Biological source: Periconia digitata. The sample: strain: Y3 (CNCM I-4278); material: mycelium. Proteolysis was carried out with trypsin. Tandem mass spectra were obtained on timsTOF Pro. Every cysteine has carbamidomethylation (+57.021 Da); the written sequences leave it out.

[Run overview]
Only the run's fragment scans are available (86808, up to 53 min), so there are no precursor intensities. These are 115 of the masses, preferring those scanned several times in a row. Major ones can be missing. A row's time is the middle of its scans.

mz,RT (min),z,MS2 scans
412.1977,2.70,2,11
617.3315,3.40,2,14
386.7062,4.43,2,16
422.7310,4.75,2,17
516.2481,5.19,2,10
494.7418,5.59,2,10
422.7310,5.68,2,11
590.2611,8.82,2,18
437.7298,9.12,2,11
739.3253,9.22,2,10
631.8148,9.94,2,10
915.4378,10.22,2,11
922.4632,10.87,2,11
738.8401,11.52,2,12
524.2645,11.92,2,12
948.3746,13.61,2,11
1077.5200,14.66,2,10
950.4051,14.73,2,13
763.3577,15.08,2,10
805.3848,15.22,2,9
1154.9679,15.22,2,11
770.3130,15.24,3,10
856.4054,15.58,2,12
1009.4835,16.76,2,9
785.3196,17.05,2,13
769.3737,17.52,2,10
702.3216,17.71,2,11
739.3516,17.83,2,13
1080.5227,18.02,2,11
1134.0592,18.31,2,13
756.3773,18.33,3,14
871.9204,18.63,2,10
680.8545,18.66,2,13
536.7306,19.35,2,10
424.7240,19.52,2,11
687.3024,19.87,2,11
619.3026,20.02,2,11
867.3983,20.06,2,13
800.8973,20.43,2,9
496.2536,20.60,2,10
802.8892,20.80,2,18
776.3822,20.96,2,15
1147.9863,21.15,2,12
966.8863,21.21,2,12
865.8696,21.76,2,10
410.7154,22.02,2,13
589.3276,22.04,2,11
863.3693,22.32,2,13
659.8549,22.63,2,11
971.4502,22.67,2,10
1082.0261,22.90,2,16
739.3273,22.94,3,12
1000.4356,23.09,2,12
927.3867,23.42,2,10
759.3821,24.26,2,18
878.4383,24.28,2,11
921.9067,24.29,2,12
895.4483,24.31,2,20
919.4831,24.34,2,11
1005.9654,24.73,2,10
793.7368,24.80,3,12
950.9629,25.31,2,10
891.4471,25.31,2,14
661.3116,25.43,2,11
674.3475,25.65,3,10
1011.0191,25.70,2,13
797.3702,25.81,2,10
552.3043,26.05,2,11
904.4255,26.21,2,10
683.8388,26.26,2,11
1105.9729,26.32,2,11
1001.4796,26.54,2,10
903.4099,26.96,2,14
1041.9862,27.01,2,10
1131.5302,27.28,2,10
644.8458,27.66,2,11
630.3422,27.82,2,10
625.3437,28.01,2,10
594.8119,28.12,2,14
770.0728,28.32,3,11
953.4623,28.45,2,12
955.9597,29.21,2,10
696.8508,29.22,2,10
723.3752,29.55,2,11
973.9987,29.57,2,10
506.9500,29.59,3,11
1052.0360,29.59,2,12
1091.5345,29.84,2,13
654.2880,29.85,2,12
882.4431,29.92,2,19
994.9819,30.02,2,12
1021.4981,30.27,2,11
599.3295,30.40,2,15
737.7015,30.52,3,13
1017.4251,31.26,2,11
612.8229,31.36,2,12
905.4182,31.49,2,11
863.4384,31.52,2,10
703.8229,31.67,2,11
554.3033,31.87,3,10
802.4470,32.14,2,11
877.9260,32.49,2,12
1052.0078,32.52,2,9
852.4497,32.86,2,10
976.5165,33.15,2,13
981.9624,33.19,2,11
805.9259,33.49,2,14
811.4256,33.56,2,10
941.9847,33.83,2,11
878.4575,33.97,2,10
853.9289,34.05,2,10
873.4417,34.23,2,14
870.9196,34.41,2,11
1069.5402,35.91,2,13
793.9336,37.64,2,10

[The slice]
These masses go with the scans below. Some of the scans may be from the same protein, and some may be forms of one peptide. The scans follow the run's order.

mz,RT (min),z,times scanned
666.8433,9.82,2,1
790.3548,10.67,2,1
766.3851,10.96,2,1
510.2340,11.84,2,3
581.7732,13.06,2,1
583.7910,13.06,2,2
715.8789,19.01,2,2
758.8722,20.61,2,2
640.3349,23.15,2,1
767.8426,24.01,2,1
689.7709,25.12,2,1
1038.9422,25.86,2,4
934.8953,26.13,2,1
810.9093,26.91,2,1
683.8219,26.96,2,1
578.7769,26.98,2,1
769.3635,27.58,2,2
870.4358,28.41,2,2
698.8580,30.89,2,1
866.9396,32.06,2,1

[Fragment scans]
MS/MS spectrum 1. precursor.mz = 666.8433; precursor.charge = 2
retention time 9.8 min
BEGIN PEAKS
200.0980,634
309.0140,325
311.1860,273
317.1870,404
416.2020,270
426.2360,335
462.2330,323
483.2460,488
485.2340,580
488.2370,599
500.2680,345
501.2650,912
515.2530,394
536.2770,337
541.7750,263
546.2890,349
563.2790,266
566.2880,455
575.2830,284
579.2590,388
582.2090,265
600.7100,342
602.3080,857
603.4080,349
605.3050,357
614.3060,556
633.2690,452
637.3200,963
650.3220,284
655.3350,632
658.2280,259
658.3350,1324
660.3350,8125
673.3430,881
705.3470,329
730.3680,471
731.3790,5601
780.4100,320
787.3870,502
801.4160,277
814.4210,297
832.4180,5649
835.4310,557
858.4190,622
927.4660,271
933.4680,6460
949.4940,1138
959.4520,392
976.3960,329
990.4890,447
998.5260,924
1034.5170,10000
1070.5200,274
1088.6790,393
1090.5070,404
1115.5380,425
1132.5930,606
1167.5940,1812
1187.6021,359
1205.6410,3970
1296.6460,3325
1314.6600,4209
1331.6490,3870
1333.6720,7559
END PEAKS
Peak annotations: 317.1870 [y3]; 546.2890 [y6]; 660.3350 [y8]; 731.3790 [y9]; 832.4180 [y10]; 933.4680 [y11]; 1034.5170 [y12]; 200.0980 [b3]; 501.2650 [b6]; 602.3080 [b7]; 673.3430 [b8]; 730.3680 [b9]; 787.3870 [b10]; 858.4190 [b11]; 814.4210 [y10-H2O]; 1187.6021 [y14-NH3]; 483.2460 [b6-H2O]; 655.3350 [b8-H2O]; 658.3350 [parent-NH3++]
Likeliest peptide: GAAVTTTAGGAGTAAR
How sure: 0.99

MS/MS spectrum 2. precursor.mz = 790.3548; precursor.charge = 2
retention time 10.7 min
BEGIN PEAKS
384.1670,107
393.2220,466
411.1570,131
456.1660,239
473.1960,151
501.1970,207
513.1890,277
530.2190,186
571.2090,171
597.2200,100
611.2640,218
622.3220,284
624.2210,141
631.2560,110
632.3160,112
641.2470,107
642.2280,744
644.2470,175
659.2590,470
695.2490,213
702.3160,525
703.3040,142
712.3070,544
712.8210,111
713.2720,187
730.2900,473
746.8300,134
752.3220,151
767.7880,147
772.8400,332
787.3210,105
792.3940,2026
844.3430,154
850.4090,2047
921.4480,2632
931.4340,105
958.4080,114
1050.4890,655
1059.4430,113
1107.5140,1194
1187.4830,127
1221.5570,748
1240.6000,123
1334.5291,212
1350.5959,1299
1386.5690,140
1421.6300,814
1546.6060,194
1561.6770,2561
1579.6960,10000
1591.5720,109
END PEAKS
Peak annotations: 393.2220 [y3]; 622.3220 [y5]; 850.4090 [y8]; 921.4480 [y9]; 1050.4890 [y10]; 1107.5140 [y11]; 1221.5570 [y12]; 1350.5959 [y13]; 1421.6300 [y14]; 746.8300 [y15++]; 473.1960 [b5]; 530.2190 [b6]; 659.2590 [b7]; 730.2900 [b8]; 787.3210 [b9]; 844.3430 [b10]; 1059.4430 [b12]; 1187.4830 [b13]; 1334.5291 [b14]; 702.3160 [y14-H2O++]; 456.1660 [b5-NH3]; 513.1890 [b6-NH3]; 641.2470 [b7-H2O]; 642.2280 [b7-NH3]; 713.2720 [b8-NH3]; 1579.6960 [parent]
Likeliest peptide: SAAENGEAGGNTQFAR
How sure: 0.99

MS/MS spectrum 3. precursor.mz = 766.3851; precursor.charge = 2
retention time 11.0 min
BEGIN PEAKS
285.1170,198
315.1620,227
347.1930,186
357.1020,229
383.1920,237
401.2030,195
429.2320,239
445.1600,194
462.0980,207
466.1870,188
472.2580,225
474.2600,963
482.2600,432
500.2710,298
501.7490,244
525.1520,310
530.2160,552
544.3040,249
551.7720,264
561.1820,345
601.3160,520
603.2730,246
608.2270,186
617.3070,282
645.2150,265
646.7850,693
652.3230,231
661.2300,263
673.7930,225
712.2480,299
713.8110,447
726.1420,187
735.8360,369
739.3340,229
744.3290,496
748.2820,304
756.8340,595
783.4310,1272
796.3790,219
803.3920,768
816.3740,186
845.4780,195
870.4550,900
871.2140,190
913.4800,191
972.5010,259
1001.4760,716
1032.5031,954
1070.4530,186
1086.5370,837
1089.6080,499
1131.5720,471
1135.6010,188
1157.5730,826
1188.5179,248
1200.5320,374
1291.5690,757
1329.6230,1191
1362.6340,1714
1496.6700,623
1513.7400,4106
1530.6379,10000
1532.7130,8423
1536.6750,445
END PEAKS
Peak annotations: 474.2600 [y4]; 803.3920 [y7]; 1032.5031 [y9]; 1131.5720 [y10]; 652.3230 [y12++]; 401.2030 [b4]; 500.2710 [b5]; 601.3160 [b6]; 383.1920 [b4-H2O]; 482.2600 [b5-H2O]
Likeliest peptide: VEATVTQNNTPTTR
How sure: 0.90
Likely co-fragmented peptide: SNGDADTSPAASGGVPK (2+, m/z 765.85): 544.3040 [y6]; 783.4310 [y9]; 1086.5370 [y12]; 1157.5730 [y13]; 1329.6230 [y15]

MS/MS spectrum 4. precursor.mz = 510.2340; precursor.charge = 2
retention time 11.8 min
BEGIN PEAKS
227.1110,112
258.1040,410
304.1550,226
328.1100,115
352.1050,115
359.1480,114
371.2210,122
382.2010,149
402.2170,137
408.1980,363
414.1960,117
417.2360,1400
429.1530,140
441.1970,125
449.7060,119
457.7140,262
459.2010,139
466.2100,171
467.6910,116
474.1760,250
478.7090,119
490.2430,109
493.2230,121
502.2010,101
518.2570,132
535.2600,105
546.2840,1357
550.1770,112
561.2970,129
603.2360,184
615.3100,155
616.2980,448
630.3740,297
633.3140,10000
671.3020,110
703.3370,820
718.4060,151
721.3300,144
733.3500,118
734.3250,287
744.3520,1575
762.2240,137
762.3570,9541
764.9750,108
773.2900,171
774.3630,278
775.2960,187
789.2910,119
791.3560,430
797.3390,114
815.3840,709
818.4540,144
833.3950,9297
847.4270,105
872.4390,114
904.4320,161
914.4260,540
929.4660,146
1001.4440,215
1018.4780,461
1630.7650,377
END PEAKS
Peak annotations: 304.1550 [y2]; 417.2360 [y3]; 546.2840 [y4]; 633.3140 [y5]; 762.3570 [y6]; 833.3950 [y7]; 904.4320 [y8]; 258.1040 [b3]; 474.1760 [b5]; 615.3100 [y5-H2O]; 616.2980 [y5-NH3]; 744.3520 [y6-H2O]; 815.3840 [y7-H2O]; 408.1980 [y7-H2O++]
Likeliest peptide: DAAESELER
How sure: 0.99

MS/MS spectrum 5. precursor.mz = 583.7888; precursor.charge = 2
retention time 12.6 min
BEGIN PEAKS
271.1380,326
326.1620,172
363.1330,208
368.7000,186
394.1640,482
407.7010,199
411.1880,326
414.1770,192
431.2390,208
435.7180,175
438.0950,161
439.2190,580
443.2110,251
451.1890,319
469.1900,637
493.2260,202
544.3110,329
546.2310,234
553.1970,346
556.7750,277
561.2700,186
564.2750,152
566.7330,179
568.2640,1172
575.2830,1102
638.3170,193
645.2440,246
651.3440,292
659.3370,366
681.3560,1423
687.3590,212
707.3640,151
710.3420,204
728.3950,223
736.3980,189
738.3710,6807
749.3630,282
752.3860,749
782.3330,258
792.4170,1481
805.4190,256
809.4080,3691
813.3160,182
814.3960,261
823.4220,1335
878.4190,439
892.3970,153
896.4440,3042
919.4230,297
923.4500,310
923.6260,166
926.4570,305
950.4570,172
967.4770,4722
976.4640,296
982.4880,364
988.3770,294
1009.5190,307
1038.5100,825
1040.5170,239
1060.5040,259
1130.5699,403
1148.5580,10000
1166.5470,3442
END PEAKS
Peak annotations: 568.2640 [y4]; 681.3560 [y5]; 738.3710 [y6]; 809.4080 [y7]; 896.4440 [y8]; 967.4770 [y9]; 1038.5100 [y10]; 271.1380 [b3]; 878.4190 [y8-H2O]; 950.4570 [y9-NH3]; 710.3420 [b8-H2O]; 575.2830 [parent-NH3++]
Likeliest peptide: QAASAGLEYTR
How sure: 0.99

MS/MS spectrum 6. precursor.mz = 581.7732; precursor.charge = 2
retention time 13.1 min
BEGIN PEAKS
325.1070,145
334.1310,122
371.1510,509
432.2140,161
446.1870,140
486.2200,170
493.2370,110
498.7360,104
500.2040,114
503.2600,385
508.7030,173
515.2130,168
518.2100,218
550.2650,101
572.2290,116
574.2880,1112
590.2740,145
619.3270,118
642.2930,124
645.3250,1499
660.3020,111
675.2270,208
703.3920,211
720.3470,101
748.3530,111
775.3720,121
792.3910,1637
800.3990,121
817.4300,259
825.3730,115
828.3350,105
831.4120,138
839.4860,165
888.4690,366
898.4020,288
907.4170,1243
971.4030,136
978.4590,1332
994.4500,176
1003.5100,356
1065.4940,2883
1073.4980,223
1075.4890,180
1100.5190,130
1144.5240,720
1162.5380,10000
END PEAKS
Peak annotations: 432.2140 [y3]; 503.2600 [y4]; 574.2880 [y5]; 645.3250 [y6]; 792.3910 [y7]; 907.4170 [y8]; 978.4590 [y9]; 1065.4940 [y10]; 371.1510 [b4]; 518.2100 [b5]; 660.3020 [b7]; 486.2200 [y4-NH3]; 775.3720 [y7-NH3]; 500.2040 [b5-H2O]; 642.2930 [b7-H2O]; 971.4030 [b10-NH3]; 1162.5380 [parent]
Likeliest peptide: PSADFAAAQER
How sure: 0.99

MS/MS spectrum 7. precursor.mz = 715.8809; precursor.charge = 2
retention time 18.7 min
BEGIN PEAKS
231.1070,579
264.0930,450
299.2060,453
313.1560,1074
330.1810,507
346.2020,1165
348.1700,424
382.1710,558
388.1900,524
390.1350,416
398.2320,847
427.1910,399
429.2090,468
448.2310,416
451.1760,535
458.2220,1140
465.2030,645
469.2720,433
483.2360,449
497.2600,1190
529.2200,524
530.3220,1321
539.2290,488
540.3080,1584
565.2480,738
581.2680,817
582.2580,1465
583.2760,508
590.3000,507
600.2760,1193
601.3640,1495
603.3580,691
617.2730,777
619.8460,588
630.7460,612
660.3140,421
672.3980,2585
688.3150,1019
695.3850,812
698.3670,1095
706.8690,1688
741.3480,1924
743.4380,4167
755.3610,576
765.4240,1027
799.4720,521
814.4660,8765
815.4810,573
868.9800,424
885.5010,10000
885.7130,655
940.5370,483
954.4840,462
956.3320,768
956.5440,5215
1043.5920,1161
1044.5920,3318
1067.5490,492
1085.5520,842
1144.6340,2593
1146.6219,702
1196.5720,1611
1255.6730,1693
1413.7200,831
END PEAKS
Peak annotations: 346.2020 [y3]; 530.3220 [y5]; 601.3640 [y6]; 672.3980 [y7]; 743.4380 [y8]; 814.4660 [y9]; 885.5010 [y10]; 956.5440 [y11]; 1043.5920 [y12]; 1144.6340 [y13]; 388.1900 [b4]; 617.2730 [b7]; 688.3150 [b8]; 1085.5520 [b13]; 1255.6730 [y14-NH3]; 529.2200 [b6-NH3]; 741.3480 [b9-H2O]; 1067.5490 [b13-H2O]; 706.8690 [parent-H2O++]
Likeliest peptide: GTQTSAAAAAAAIAQK
How sure: 0.99

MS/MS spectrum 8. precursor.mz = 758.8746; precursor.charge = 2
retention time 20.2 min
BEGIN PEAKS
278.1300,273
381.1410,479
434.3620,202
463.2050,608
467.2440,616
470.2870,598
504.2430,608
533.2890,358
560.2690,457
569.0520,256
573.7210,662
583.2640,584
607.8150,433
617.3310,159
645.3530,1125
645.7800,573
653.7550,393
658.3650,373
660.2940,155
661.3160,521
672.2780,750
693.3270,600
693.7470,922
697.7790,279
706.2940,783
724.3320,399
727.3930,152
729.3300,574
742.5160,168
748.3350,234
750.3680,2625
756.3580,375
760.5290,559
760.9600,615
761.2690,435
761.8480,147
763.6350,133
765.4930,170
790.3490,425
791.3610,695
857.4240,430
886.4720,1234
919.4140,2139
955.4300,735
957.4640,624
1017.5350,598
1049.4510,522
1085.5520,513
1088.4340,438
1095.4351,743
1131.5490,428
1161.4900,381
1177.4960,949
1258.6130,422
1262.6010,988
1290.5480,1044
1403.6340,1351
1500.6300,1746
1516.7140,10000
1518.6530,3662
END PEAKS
Peak annotations: 560.2690 [y4]; 661.3160 [y5]; 919.4140 [y7]; 1177.4960 [y9]; 727.3930 [b6]; 957.4640 [b8]; 1085.5520 [b9]; 693.3270 [y11-H2O++]; 750.3680 [parent-NH3++]
Likeliest peptide: ILLEEEETQEQR
How sure: 0.65
Lower-ranked matches: something unlisted (0.35)

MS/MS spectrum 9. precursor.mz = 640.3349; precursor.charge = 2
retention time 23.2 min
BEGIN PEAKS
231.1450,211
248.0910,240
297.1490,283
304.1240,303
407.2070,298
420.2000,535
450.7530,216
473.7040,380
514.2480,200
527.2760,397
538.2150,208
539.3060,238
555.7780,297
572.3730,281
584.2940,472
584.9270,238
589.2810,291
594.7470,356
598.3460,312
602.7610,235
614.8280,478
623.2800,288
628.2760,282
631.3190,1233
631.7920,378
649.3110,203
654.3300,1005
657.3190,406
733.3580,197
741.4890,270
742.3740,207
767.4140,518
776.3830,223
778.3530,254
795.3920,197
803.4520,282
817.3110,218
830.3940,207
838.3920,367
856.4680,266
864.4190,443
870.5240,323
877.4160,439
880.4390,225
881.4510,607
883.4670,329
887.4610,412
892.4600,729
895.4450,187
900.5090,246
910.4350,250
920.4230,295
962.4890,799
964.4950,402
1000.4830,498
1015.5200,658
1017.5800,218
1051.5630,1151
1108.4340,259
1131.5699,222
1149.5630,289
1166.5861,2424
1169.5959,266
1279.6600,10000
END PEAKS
Peak annotations: 539.3060 [y4]; 654.3300 [y5]; 767.4140 [y6]; 881.4510 [y7]; 1051.5630 [y9]; 1166.5861 [y10]; 1149.5630 [y10-NH3]
Likeliest peptide: IDGLNIDHLNR
How sure: 0.99

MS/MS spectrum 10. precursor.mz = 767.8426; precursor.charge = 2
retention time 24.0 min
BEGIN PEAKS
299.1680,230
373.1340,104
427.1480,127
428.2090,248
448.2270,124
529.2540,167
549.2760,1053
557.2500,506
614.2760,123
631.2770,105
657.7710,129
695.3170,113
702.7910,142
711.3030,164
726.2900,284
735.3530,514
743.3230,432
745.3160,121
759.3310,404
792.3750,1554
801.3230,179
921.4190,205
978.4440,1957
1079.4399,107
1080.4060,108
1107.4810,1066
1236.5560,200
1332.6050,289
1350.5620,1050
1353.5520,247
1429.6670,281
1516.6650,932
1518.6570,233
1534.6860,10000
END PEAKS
Peak annotations: 448.2270 [y3]; 549.2760 [y4]; 735.3530 [y5]; 792.3750 [y6]; 921.4190 [y7]; 978.4440 [y8]; 1107.4810 [y9]; 1350.5620 [y11]; 711.3030 [y12++]; 299.1680 [b3]; 428.2090 [b4]; 557.2500 [b5]; 614.2760 [b6]; 743.3230 [b7]; 702.7910 [y12-NH3++]; 726.2900 [b7-NH3]; 529.2540 [a5]; 759.3310 [parent-NH3++]; 1534.6860 [parent]; 373.1340 [internal NEE]
Likeliest peptide: IANEEGEGWTCLR
How sure: 0.99

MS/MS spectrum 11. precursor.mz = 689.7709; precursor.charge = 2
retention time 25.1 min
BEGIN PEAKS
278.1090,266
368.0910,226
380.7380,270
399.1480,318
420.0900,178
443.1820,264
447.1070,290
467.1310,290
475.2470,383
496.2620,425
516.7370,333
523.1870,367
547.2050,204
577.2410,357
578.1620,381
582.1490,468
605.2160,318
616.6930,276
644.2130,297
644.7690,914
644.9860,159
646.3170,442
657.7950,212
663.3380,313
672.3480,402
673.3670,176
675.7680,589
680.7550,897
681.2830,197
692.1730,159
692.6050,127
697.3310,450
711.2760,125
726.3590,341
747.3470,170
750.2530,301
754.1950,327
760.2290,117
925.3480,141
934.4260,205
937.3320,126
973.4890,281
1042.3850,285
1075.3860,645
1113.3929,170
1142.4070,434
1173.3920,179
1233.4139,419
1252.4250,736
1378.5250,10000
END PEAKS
Peak annotations: no assignments
Likeliest peptide: unknown

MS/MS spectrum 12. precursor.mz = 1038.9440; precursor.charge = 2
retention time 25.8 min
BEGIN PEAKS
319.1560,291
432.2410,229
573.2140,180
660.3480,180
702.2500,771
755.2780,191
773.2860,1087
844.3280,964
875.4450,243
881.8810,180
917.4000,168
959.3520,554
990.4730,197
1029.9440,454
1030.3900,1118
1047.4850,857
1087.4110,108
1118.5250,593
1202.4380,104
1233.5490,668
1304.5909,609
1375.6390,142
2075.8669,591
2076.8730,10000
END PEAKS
Peak annotations: 319.1560 [y3]; 432.2410 [y4]; 660.3480 [y6]; 875.4450 [y8]; 990.4730 [y9]; 1047.4850 [y10]; 1118.5250 [y11]; 1233.5490 [y12]; 1304.5909 [y13]; 1375.6390 [y14]; 881.8810 [y17++]; 917.4000 [y18++]; 573.2140 [b5]; 702.2500 [b6]; 773.2860 [b7]; 844.3280 [b8]; 959.3520 [b9]; 1030.3900 [b10]; 1087.4110 [b11]; 1202.4380 [b12]; 755.2780 [b7-H2O]; 1029.9440 [parent-H2O++]; 2076.8730 [parent]
Likeliest peptide: DQAEEEAADAGDSQDLLGDK
How sure: 0.99

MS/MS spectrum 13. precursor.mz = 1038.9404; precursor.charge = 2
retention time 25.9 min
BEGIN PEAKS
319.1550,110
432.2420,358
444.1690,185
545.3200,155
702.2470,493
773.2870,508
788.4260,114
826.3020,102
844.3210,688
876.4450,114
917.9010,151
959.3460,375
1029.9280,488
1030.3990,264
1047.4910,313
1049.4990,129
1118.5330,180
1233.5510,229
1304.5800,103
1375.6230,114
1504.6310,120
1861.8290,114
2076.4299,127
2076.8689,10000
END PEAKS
The same precursor as scan 12 and at about the same time. The peaks in common include scan 12's b10, y3, y4, y10, y11, y12, y13 and y14.
Peak annotations: 319.1550 [y3]; 432.2420 [y4]; 545.3200 [y5]; 788.4260 [y7]; 1047.4910 [y10]; 1118.5330 [y11]; 1233.5510 [y12]; 1304.5800 [y13]; 1375.6230 [y14]; 444.1690 [b4]; 702.2470 [b6]; 773.2870 [b7]; 844.3210 [b8]; 959.3460 [b9]; 1030.3990 [b10]; 826.3020 [b8-H2O]; 1029.9280 [parent-H2O++]; 2076.8689 [parent]
Likeliest peptide: DQAEEEAADAGDSQDLLGDK
How sure: 0.99

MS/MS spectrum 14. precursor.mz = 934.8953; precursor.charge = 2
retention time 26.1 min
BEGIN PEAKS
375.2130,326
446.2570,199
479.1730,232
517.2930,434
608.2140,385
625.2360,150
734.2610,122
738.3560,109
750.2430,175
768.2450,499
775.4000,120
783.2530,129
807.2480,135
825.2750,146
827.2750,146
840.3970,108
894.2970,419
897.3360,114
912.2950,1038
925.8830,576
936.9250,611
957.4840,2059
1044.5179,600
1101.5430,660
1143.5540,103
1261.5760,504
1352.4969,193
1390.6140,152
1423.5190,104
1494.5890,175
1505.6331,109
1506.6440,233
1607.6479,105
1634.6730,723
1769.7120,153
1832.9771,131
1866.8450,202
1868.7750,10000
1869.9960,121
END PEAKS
Peak annotations: 446.2570 [y4]; 517.2930 [y5]; 957.4840 [y9]; 1044.5179 [y10]; 1101.5430 [y11]; 1261.5760 [y12]; 1390.6140 [y13]; 1505.6331 [y14]; 1634.6730 [y15]; 479.1730 [b4]; 608.2140 [b5]; 768.2450 [b6]; 825.2750 [b7]; 912.2950 [b8]; 1352.4969 [b12]; 1423.5190 [b13]; 1494.5890 [b14]; 1607.6479 [b15]; 750.2430 [b6-H2O]; 807.2480 [b7-H2O]; 894.2970 [b8-H2O]; 925.8830 [parent-H2O++]; 1868.7750 [parent]
Likeliest peptide: SFEDECGSPEDVAAIDK
How sure: 0.99

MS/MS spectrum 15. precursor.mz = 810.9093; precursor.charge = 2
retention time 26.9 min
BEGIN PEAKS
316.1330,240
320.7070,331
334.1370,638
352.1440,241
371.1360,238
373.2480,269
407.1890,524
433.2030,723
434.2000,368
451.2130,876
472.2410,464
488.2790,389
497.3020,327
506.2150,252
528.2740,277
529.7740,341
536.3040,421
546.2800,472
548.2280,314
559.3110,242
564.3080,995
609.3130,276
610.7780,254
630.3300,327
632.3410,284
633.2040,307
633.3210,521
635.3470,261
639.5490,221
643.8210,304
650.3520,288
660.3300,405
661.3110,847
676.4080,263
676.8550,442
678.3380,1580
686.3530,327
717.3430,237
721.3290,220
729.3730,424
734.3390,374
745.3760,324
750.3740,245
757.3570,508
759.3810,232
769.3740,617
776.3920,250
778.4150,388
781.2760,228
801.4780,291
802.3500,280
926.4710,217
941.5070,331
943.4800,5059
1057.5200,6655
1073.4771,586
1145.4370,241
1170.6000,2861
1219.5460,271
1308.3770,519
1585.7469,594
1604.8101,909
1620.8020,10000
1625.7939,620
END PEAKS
Peak annotations: 488.2790 [y4]; 559.3110 [y5]; 745.3760 [y7]; 943.4800 [y9]; 472.2410 [y9++]; 1057.5200 [y10]; 1170.6000 [y11]; 635.3470 [y12++]; 729.3730 [y14++]; 352.1440 [b3]; 451.2130 [b4]; 564.3080 [b5]; 678.3380 [b6]; 676.8550 [y13-H2O++]; 334.1370 [b3-H2O]; 433.2030 [b4-H2O]; 546.2800 [b5-H2O]; 660.3300 [b6-H2O]; 661.3110 [b6-NH3]; 536.3040 [a5]; 1620.8020 [parent]
Likeliest peptide: YSTVINPTDAANNLK
How sure: 0.99

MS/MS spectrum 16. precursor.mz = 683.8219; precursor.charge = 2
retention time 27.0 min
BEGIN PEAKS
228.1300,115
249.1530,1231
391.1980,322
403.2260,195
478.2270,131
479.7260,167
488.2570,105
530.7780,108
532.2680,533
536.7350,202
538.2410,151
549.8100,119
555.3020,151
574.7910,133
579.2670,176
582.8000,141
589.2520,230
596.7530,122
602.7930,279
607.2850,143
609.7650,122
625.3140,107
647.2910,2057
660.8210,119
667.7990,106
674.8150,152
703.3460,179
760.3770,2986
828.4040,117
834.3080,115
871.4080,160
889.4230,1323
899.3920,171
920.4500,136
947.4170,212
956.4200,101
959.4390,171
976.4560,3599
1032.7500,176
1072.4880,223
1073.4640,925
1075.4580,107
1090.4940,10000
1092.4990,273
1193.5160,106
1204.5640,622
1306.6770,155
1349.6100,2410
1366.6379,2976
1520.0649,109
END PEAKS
Peak annotations: 403.2260 [y3]; 532.2680 [y4]; 647.2910 [y5]; 760.3770 [y6]; 889.4230 [y7]; 976.4560 [y8]; 1090.4940 [y9]; 391.1980 [b3]; 478.2270 [b4]; 871.4080 [y7-H2O]; 959.4390 [y8-NH3]; 479.7260 [y8-H2O++]; 1072.4880 [y9-H2O]; 1073.4640 [y9-NH3]; 536.7350 [y9-H2O++]; 589.2520 [b5-H2O]; 674.8150 [parent-H2O++]; 1366.6379 [parent]
Likeliest peptide: YINSELDELDR
How sure: 0.99

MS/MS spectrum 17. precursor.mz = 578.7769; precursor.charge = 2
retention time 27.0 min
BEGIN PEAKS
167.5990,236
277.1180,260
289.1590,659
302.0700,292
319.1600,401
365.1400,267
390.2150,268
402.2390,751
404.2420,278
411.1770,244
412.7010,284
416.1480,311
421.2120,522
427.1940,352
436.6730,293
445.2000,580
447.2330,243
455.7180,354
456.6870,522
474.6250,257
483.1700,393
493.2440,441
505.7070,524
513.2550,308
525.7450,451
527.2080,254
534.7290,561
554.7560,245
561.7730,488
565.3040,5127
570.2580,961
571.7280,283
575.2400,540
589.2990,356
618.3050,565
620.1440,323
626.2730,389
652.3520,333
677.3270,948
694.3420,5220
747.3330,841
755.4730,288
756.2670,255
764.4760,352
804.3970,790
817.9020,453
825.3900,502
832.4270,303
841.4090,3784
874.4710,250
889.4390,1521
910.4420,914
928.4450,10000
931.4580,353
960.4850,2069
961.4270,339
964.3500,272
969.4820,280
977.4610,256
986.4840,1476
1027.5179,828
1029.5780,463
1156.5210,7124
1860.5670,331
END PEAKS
Peak annotations: 289.1590 [y2]; 402.2390 [y3]; 565.3040 [y4]; 694.3420 [y5]; 841.4090 [y6]; 421.2120 [y6++]; 928.4450 [y7]; 1027.5179 [y8]; 677.3270 [y5-NH3]; 412.7010 [y6-NH3++]; 910.4420 [y7-H2O]; 455.7180 [y7-H2O++]; 445.2000 [b4-H2O]; 570.2580 [parent-NH3++]; 277.1180 [internal FE]; 527.2080 [internal SFEY]
Likeliest peptide: EVSFEYLNR
How sure: 0.99

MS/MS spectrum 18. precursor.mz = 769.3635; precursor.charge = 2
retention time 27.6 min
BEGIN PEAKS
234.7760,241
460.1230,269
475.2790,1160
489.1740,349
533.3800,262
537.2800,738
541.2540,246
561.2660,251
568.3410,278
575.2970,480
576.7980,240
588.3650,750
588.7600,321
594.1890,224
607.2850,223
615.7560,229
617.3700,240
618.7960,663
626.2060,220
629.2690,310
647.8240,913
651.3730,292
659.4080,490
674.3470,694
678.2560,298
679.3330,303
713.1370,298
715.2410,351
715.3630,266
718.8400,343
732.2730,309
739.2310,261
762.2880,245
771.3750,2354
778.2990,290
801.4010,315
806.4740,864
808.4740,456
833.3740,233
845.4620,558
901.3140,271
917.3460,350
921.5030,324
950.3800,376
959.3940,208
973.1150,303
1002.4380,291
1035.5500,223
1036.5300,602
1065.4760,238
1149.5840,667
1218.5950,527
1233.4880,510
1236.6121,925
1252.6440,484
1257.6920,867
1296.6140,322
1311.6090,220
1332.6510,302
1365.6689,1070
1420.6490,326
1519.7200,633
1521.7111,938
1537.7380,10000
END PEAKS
Peak annotations: 475.2790 [y5]; 588.3650 [y6]; 659.4080 [y7]; 806.4740 [y8]; 921.5030 [y9]; 1035.5500 [y10]; 1149.5840 [y11]; 575.2970 [y11++]; 1236.6121 [y12]; 1365.6689 [y13]; 732.2730 [b7]; 950.3800 [b9]; 1218.5950 [y12-H2O]; 715.2410 [b7-NH3]; 1537.7380 [parent]
Likeliest peptide: TAESNNDFALTGLGK
How sure: 0.90

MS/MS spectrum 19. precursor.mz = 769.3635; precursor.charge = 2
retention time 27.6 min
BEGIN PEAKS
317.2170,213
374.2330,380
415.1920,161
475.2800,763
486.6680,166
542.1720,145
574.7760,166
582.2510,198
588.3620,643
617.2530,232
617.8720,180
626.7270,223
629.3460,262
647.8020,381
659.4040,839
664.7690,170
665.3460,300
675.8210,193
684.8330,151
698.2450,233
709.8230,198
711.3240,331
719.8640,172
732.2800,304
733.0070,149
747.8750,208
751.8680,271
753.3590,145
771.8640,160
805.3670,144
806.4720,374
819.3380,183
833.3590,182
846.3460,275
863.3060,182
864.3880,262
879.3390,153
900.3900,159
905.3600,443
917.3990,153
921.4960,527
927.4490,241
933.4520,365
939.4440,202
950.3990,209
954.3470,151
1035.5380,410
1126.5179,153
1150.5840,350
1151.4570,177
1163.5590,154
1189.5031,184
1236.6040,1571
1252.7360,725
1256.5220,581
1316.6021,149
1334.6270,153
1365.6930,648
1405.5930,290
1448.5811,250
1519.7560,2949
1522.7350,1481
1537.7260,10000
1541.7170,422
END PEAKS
The same precursor as scan 18 and at about the same time. The peaks in common include that scan's b9, y5, y6, y7, y8, y9, y10 and y12.
Peak annotations: 317.2170 [y3]; 374.2330 [y4]; 475.2800 [y5]; 588.3620 [y6]; 659.4040 [y7]; 806.4720 [y8]; 921.4960 [y9]; 1035.5380 [y10]; 1236.6040 [y12]; 617.2530 [b6]; 732.2800 [b7]; 879.3390 [b8]; 950.3990 [b9]; 1334.6270 [b13]; 1316.6021 [b13-H2O]
Likeliest peptide: TAESNNDFALTGLGK
How sure: 0.90

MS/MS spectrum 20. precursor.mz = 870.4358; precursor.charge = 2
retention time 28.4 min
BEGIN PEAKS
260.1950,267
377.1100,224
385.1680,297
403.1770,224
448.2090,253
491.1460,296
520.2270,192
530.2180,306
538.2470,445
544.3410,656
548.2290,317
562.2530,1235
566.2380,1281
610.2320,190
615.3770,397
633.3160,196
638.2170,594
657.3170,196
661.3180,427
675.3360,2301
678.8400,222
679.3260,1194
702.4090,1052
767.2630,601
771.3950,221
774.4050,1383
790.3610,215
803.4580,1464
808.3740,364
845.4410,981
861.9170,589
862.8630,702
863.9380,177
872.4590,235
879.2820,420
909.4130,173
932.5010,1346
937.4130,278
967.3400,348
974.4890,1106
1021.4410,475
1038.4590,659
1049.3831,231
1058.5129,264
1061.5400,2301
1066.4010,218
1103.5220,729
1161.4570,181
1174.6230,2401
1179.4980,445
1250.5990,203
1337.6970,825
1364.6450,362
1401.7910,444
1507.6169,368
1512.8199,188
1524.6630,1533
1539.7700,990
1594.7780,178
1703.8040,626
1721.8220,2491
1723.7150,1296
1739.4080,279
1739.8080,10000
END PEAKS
Peak annotations: 260.1950 [y2]; 544.3410 [y5]; 615.3770 [y6]; 702.4090 [y7]; 803.4580 [y8]; 932.5010 [y9]; 1061.5400 [y10]; 1174.6230 [y11]; 1337.6970 [y12]; 1539.7700 [y14]; 403.1770 [b4]; 566.2380 [b5]; 679.3260 [b6]; 808.3740 [b7]; 937.4130 [b8]; 1038.4590 [b9]; 385.1680 [b4-H2O]; 548.2290 [b5-H2O]; 661.3180 [b6-H2O]; 790.3610 [b7-H2O]; 538.2470 [a5]; 909.4130 [a8]; 861.9170 [parent-NH3++]
Likeliest peptide: AETTYLEETSAGNIIK
How sure: 0.99
Likely co-fragmented peptide: SECNFEEAVLNTDGR (2+, m/z 870.87): 377.1100 [b3]; 448.2090 [y4]; 562.2530 [y5]; 638.2170 [b5]; 675.3360 [y6]; 767.2630 [b6]; 774.4050 [y7]; 845.4410 [y8]; 967.3400 [b8]; 974.4890 [y9]; 1066.4010 [b9]; 1103.5220 [y10]; 1179.4980 [b10]; 1250.5990 [y11]; 1524.6630 [y13]

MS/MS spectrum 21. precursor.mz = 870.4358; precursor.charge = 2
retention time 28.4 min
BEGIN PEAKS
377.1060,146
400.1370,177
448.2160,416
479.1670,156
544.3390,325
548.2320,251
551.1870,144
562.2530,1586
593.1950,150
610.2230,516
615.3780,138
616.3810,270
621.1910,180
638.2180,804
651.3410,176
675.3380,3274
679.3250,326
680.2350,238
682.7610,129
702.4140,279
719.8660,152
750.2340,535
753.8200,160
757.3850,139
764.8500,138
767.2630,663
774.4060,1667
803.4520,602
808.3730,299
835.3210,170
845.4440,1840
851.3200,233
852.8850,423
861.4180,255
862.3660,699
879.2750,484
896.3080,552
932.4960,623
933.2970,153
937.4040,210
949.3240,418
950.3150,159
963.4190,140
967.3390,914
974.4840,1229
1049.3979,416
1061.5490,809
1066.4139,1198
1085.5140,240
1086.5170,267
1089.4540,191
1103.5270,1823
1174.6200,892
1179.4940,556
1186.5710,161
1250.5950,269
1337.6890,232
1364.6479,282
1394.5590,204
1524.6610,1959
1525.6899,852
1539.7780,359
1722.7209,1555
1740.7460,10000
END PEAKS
Same precursor as scan 20 and at about the same time. Shared peaks include that scan's y6, y7, y8, y9, y10, y11, y12 and y14.
Peak annotations: 544.3390 [y5]; 615.3780 [y6]; 702.4140 [y7]; 803.4520 [y8]; 932.4960 [y9]; 1061.5490 [y10]; 1174.6200 [y11]; 1337.6890 [y12]; 719.8660 [y13++]; 1539.7780 [y14]; 679.3250 [b6]; 808.3730 [b7]; 937.4040 [b8]; 548.2320 [b5-H2O]; 861.4180 [parent-H2O++]
Likeliest peptide: AETTYLEETSAGNIIK
How sure: 0.90
Likely co-fragmented peptide: SECNFEEAVLNTDGR (2+, m/z 870.87): 562.2530 [y5]; 638.2180 [b5]; 675.3380 [y6]; 767.2630 [b6]; 774.4060 [y7]; 845.4440 [y8]; 896.3080 [b7]; 967.3390 [b8]; 974.4840 [y9]; 1103.5270 [y10]; 1179.4940 [b10]; 1250.5950 [y11]; 1524.6610 [y13]

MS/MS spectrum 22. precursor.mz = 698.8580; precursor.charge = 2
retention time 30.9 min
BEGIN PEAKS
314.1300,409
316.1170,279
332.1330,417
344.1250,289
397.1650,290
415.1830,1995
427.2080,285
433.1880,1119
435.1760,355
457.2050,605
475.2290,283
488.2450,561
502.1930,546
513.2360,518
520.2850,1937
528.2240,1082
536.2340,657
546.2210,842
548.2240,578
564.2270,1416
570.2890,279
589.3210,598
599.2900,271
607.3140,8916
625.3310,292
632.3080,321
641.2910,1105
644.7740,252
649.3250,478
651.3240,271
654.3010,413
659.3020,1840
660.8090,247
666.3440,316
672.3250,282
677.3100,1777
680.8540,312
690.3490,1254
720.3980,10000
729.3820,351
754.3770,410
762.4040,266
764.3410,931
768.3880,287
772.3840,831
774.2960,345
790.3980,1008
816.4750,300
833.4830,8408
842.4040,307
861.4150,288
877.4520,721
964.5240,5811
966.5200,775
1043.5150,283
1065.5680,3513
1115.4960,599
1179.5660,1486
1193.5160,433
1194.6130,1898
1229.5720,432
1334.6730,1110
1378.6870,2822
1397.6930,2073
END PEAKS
Peak annotations: 520.2850 [y4]; 607.3140 [y5]; 720.3980 [y6]; 833.4830 [y7]; 964.5240 [y8]; 1065.5680 [y9]; 1194.6130 [y10]; 433.1880 [b4]; 564.2270 [b5]; 677.3100 [b6]; 790.3980 [b7]; 314.1300 [b3-H2O]; 415.1830 [b4-H2O]; 546.2210 [b5-H2O]; 659.3020 [b6-H2O]; 772.3840 [b7-H2O]; 536.2340 [a5]; 762.4040 [a7]; 690.3490 [parent-NH3++]
Likeliest peptide: TTETMILSPTFR
How sure: 0.99

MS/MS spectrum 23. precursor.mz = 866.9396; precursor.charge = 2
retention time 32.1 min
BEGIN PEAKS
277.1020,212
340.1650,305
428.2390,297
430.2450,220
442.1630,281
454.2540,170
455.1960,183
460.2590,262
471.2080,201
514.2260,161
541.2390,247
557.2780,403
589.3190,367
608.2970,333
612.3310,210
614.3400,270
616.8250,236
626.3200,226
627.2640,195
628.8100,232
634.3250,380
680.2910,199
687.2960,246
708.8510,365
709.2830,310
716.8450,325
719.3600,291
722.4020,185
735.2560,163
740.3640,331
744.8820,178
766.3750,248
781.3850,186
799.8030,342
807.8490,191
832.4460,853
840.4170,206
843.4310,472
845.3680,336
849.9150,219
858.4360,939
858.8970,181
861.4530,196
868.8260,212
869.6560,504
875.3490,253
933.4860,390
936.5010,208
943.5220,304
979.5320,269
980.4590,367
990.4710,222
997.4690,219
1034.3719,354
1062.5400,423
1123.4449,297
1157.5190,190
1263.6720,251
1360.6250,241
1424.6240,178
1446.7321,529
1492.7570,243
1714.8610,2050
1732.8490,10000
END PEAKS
Peak annotations: 719.3600 [y6]; 832.4460 [y7]; 933.4860 [y8]; 1062.5400 [y9]; 997.4690 [b9-NH3]; 858.4360 [parent-NH3++]
Likeliest peptide: QLDNSLETLETNISR
How sure: 0.65
Lower-ranked matches: something unlisted (0.35)

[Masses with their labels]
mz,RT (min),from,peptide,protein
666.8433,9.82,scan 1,GAAVTTTAGGAGTAAR,Chromatin modification-related protein EAF6 (A0A9W4UAV4)
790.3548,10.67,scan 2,SAAENGEAGGNTQFAR,Uncharacterized protein (A0A9W4UWT2)
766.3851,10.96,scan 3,VEATVTQNNTPTTR,Mitochondrial distribution and morphology protein 31 (A0A9W4UR18)
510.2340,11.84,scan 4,DAAESELER,V-type proton ATPase subunit D (A0A9W4UDZ0)
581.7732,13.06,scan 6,PSADFAAAQER,Pex N-terminal domain-containing protein (A0A9W4UHN9)
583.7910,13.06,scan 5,QAASAGLEYTR,Pex N-terminal domain-containing protein (A0A9W4UHN9)
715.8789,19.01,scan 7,GTQTSAAAAAAAIAQK,Mitochondrial distribution and morphology protein 31 (A0A9W4UR18)
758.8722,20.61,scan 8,ILLEEEETQEQR (uncertain),"SURP motif domain-containing protein (A0A9W4UJ75), if the peptide is right"
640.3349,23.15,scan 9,IDGLNIDHLNR,Mitochondrial distribution and morphology protein 31 (A0A9W4UR18)
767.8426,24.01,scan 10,IANEEGEGWTCLR,Pex N-terminal domain-containing protein (A0A9W4UHN9)
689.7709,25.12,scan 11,unassigned,-
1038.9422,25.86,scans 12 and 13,DQAEEEAADAGDSQDLLGDK,V-type proton ATPase subunit D (A0A9W4UDZ0)
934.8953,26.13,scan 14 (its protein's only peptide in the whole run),SFEDECGSPEDVAAIDK,Uncharacterized protein (A0A9W4U5J3) (rests on one peptide)
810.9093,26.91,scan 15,YSTVINPTDAANNLK,SURP motif domain-containing protein (A0A9W4UJ75)
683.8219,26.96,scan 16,YINSELDELDR,V-type proton ATPase subunit D (A0A9W4UDZ0)
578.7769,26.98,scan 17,EVSFEYLNR,Pex N-terminal domain-containing protein (A0A9W4UHN9)
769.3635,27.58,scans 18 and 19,TAESNNDFALTGLGK,V-type proton ATPase subunit D (A0A9W4UDZ0)
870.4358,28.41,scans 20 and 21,AETTYLEETSAGNIIK,Chromatin modification-related protein EAF6 (A0A9W4UAV4)
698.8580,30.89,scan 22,TTETMILSPTFR,Uncharacterized protein (A0A9W4UWT2)
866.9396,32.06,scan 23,QLDNSLETLETNISR (uncertain),"Chromatin modification-related protein EAF6 (A0A9W4UAV4), if the peptide is right"

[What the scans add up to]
- Scans 1, 20 and 21: 2 peptides of Chromatin modification-related protein EAF6 (PDIGIT_LOCUS4631, A0A9W4UAV4). These scans cover residues 56-71 and 79-94 of its 184 residues. Scan 23 may belong here too.
- Scans 2 and 22: 2 peptides of Uncharacterized protein (PDIGIT_LOCUS15003, A0A9W4UWT2). These scans cover residues 226-237 and 501-516 of its 615 residues.
- Scans 3, 7 and 9: 3 peptides of Mitochondrial distribution and morphology protein 31 (PDIGIT_LOCUS14620, A0A9W4UR18). These scans cover residues 307-322, 496-506 and 547-560 of its 714 residues.
- Scans 4, 12, 13, 16, 18 and 19: 4 peptides of V-type proton ATPase subunit D (PDIGIT_LOCUS5573, A0A9W4UDZ0). These scans cover residues 115-129, 189-199, 215-223 and 233-252 of its 259 residues.
- Scans 5, 6, 10 and 17: 4 peptides of Pex N-terminal domain-containing protein (PDIGIT_LOCUS7962, A0A9W4UHN9). These scans cover residues 2-12, 245-253, 381-393 and 483-493 of its 544 residues.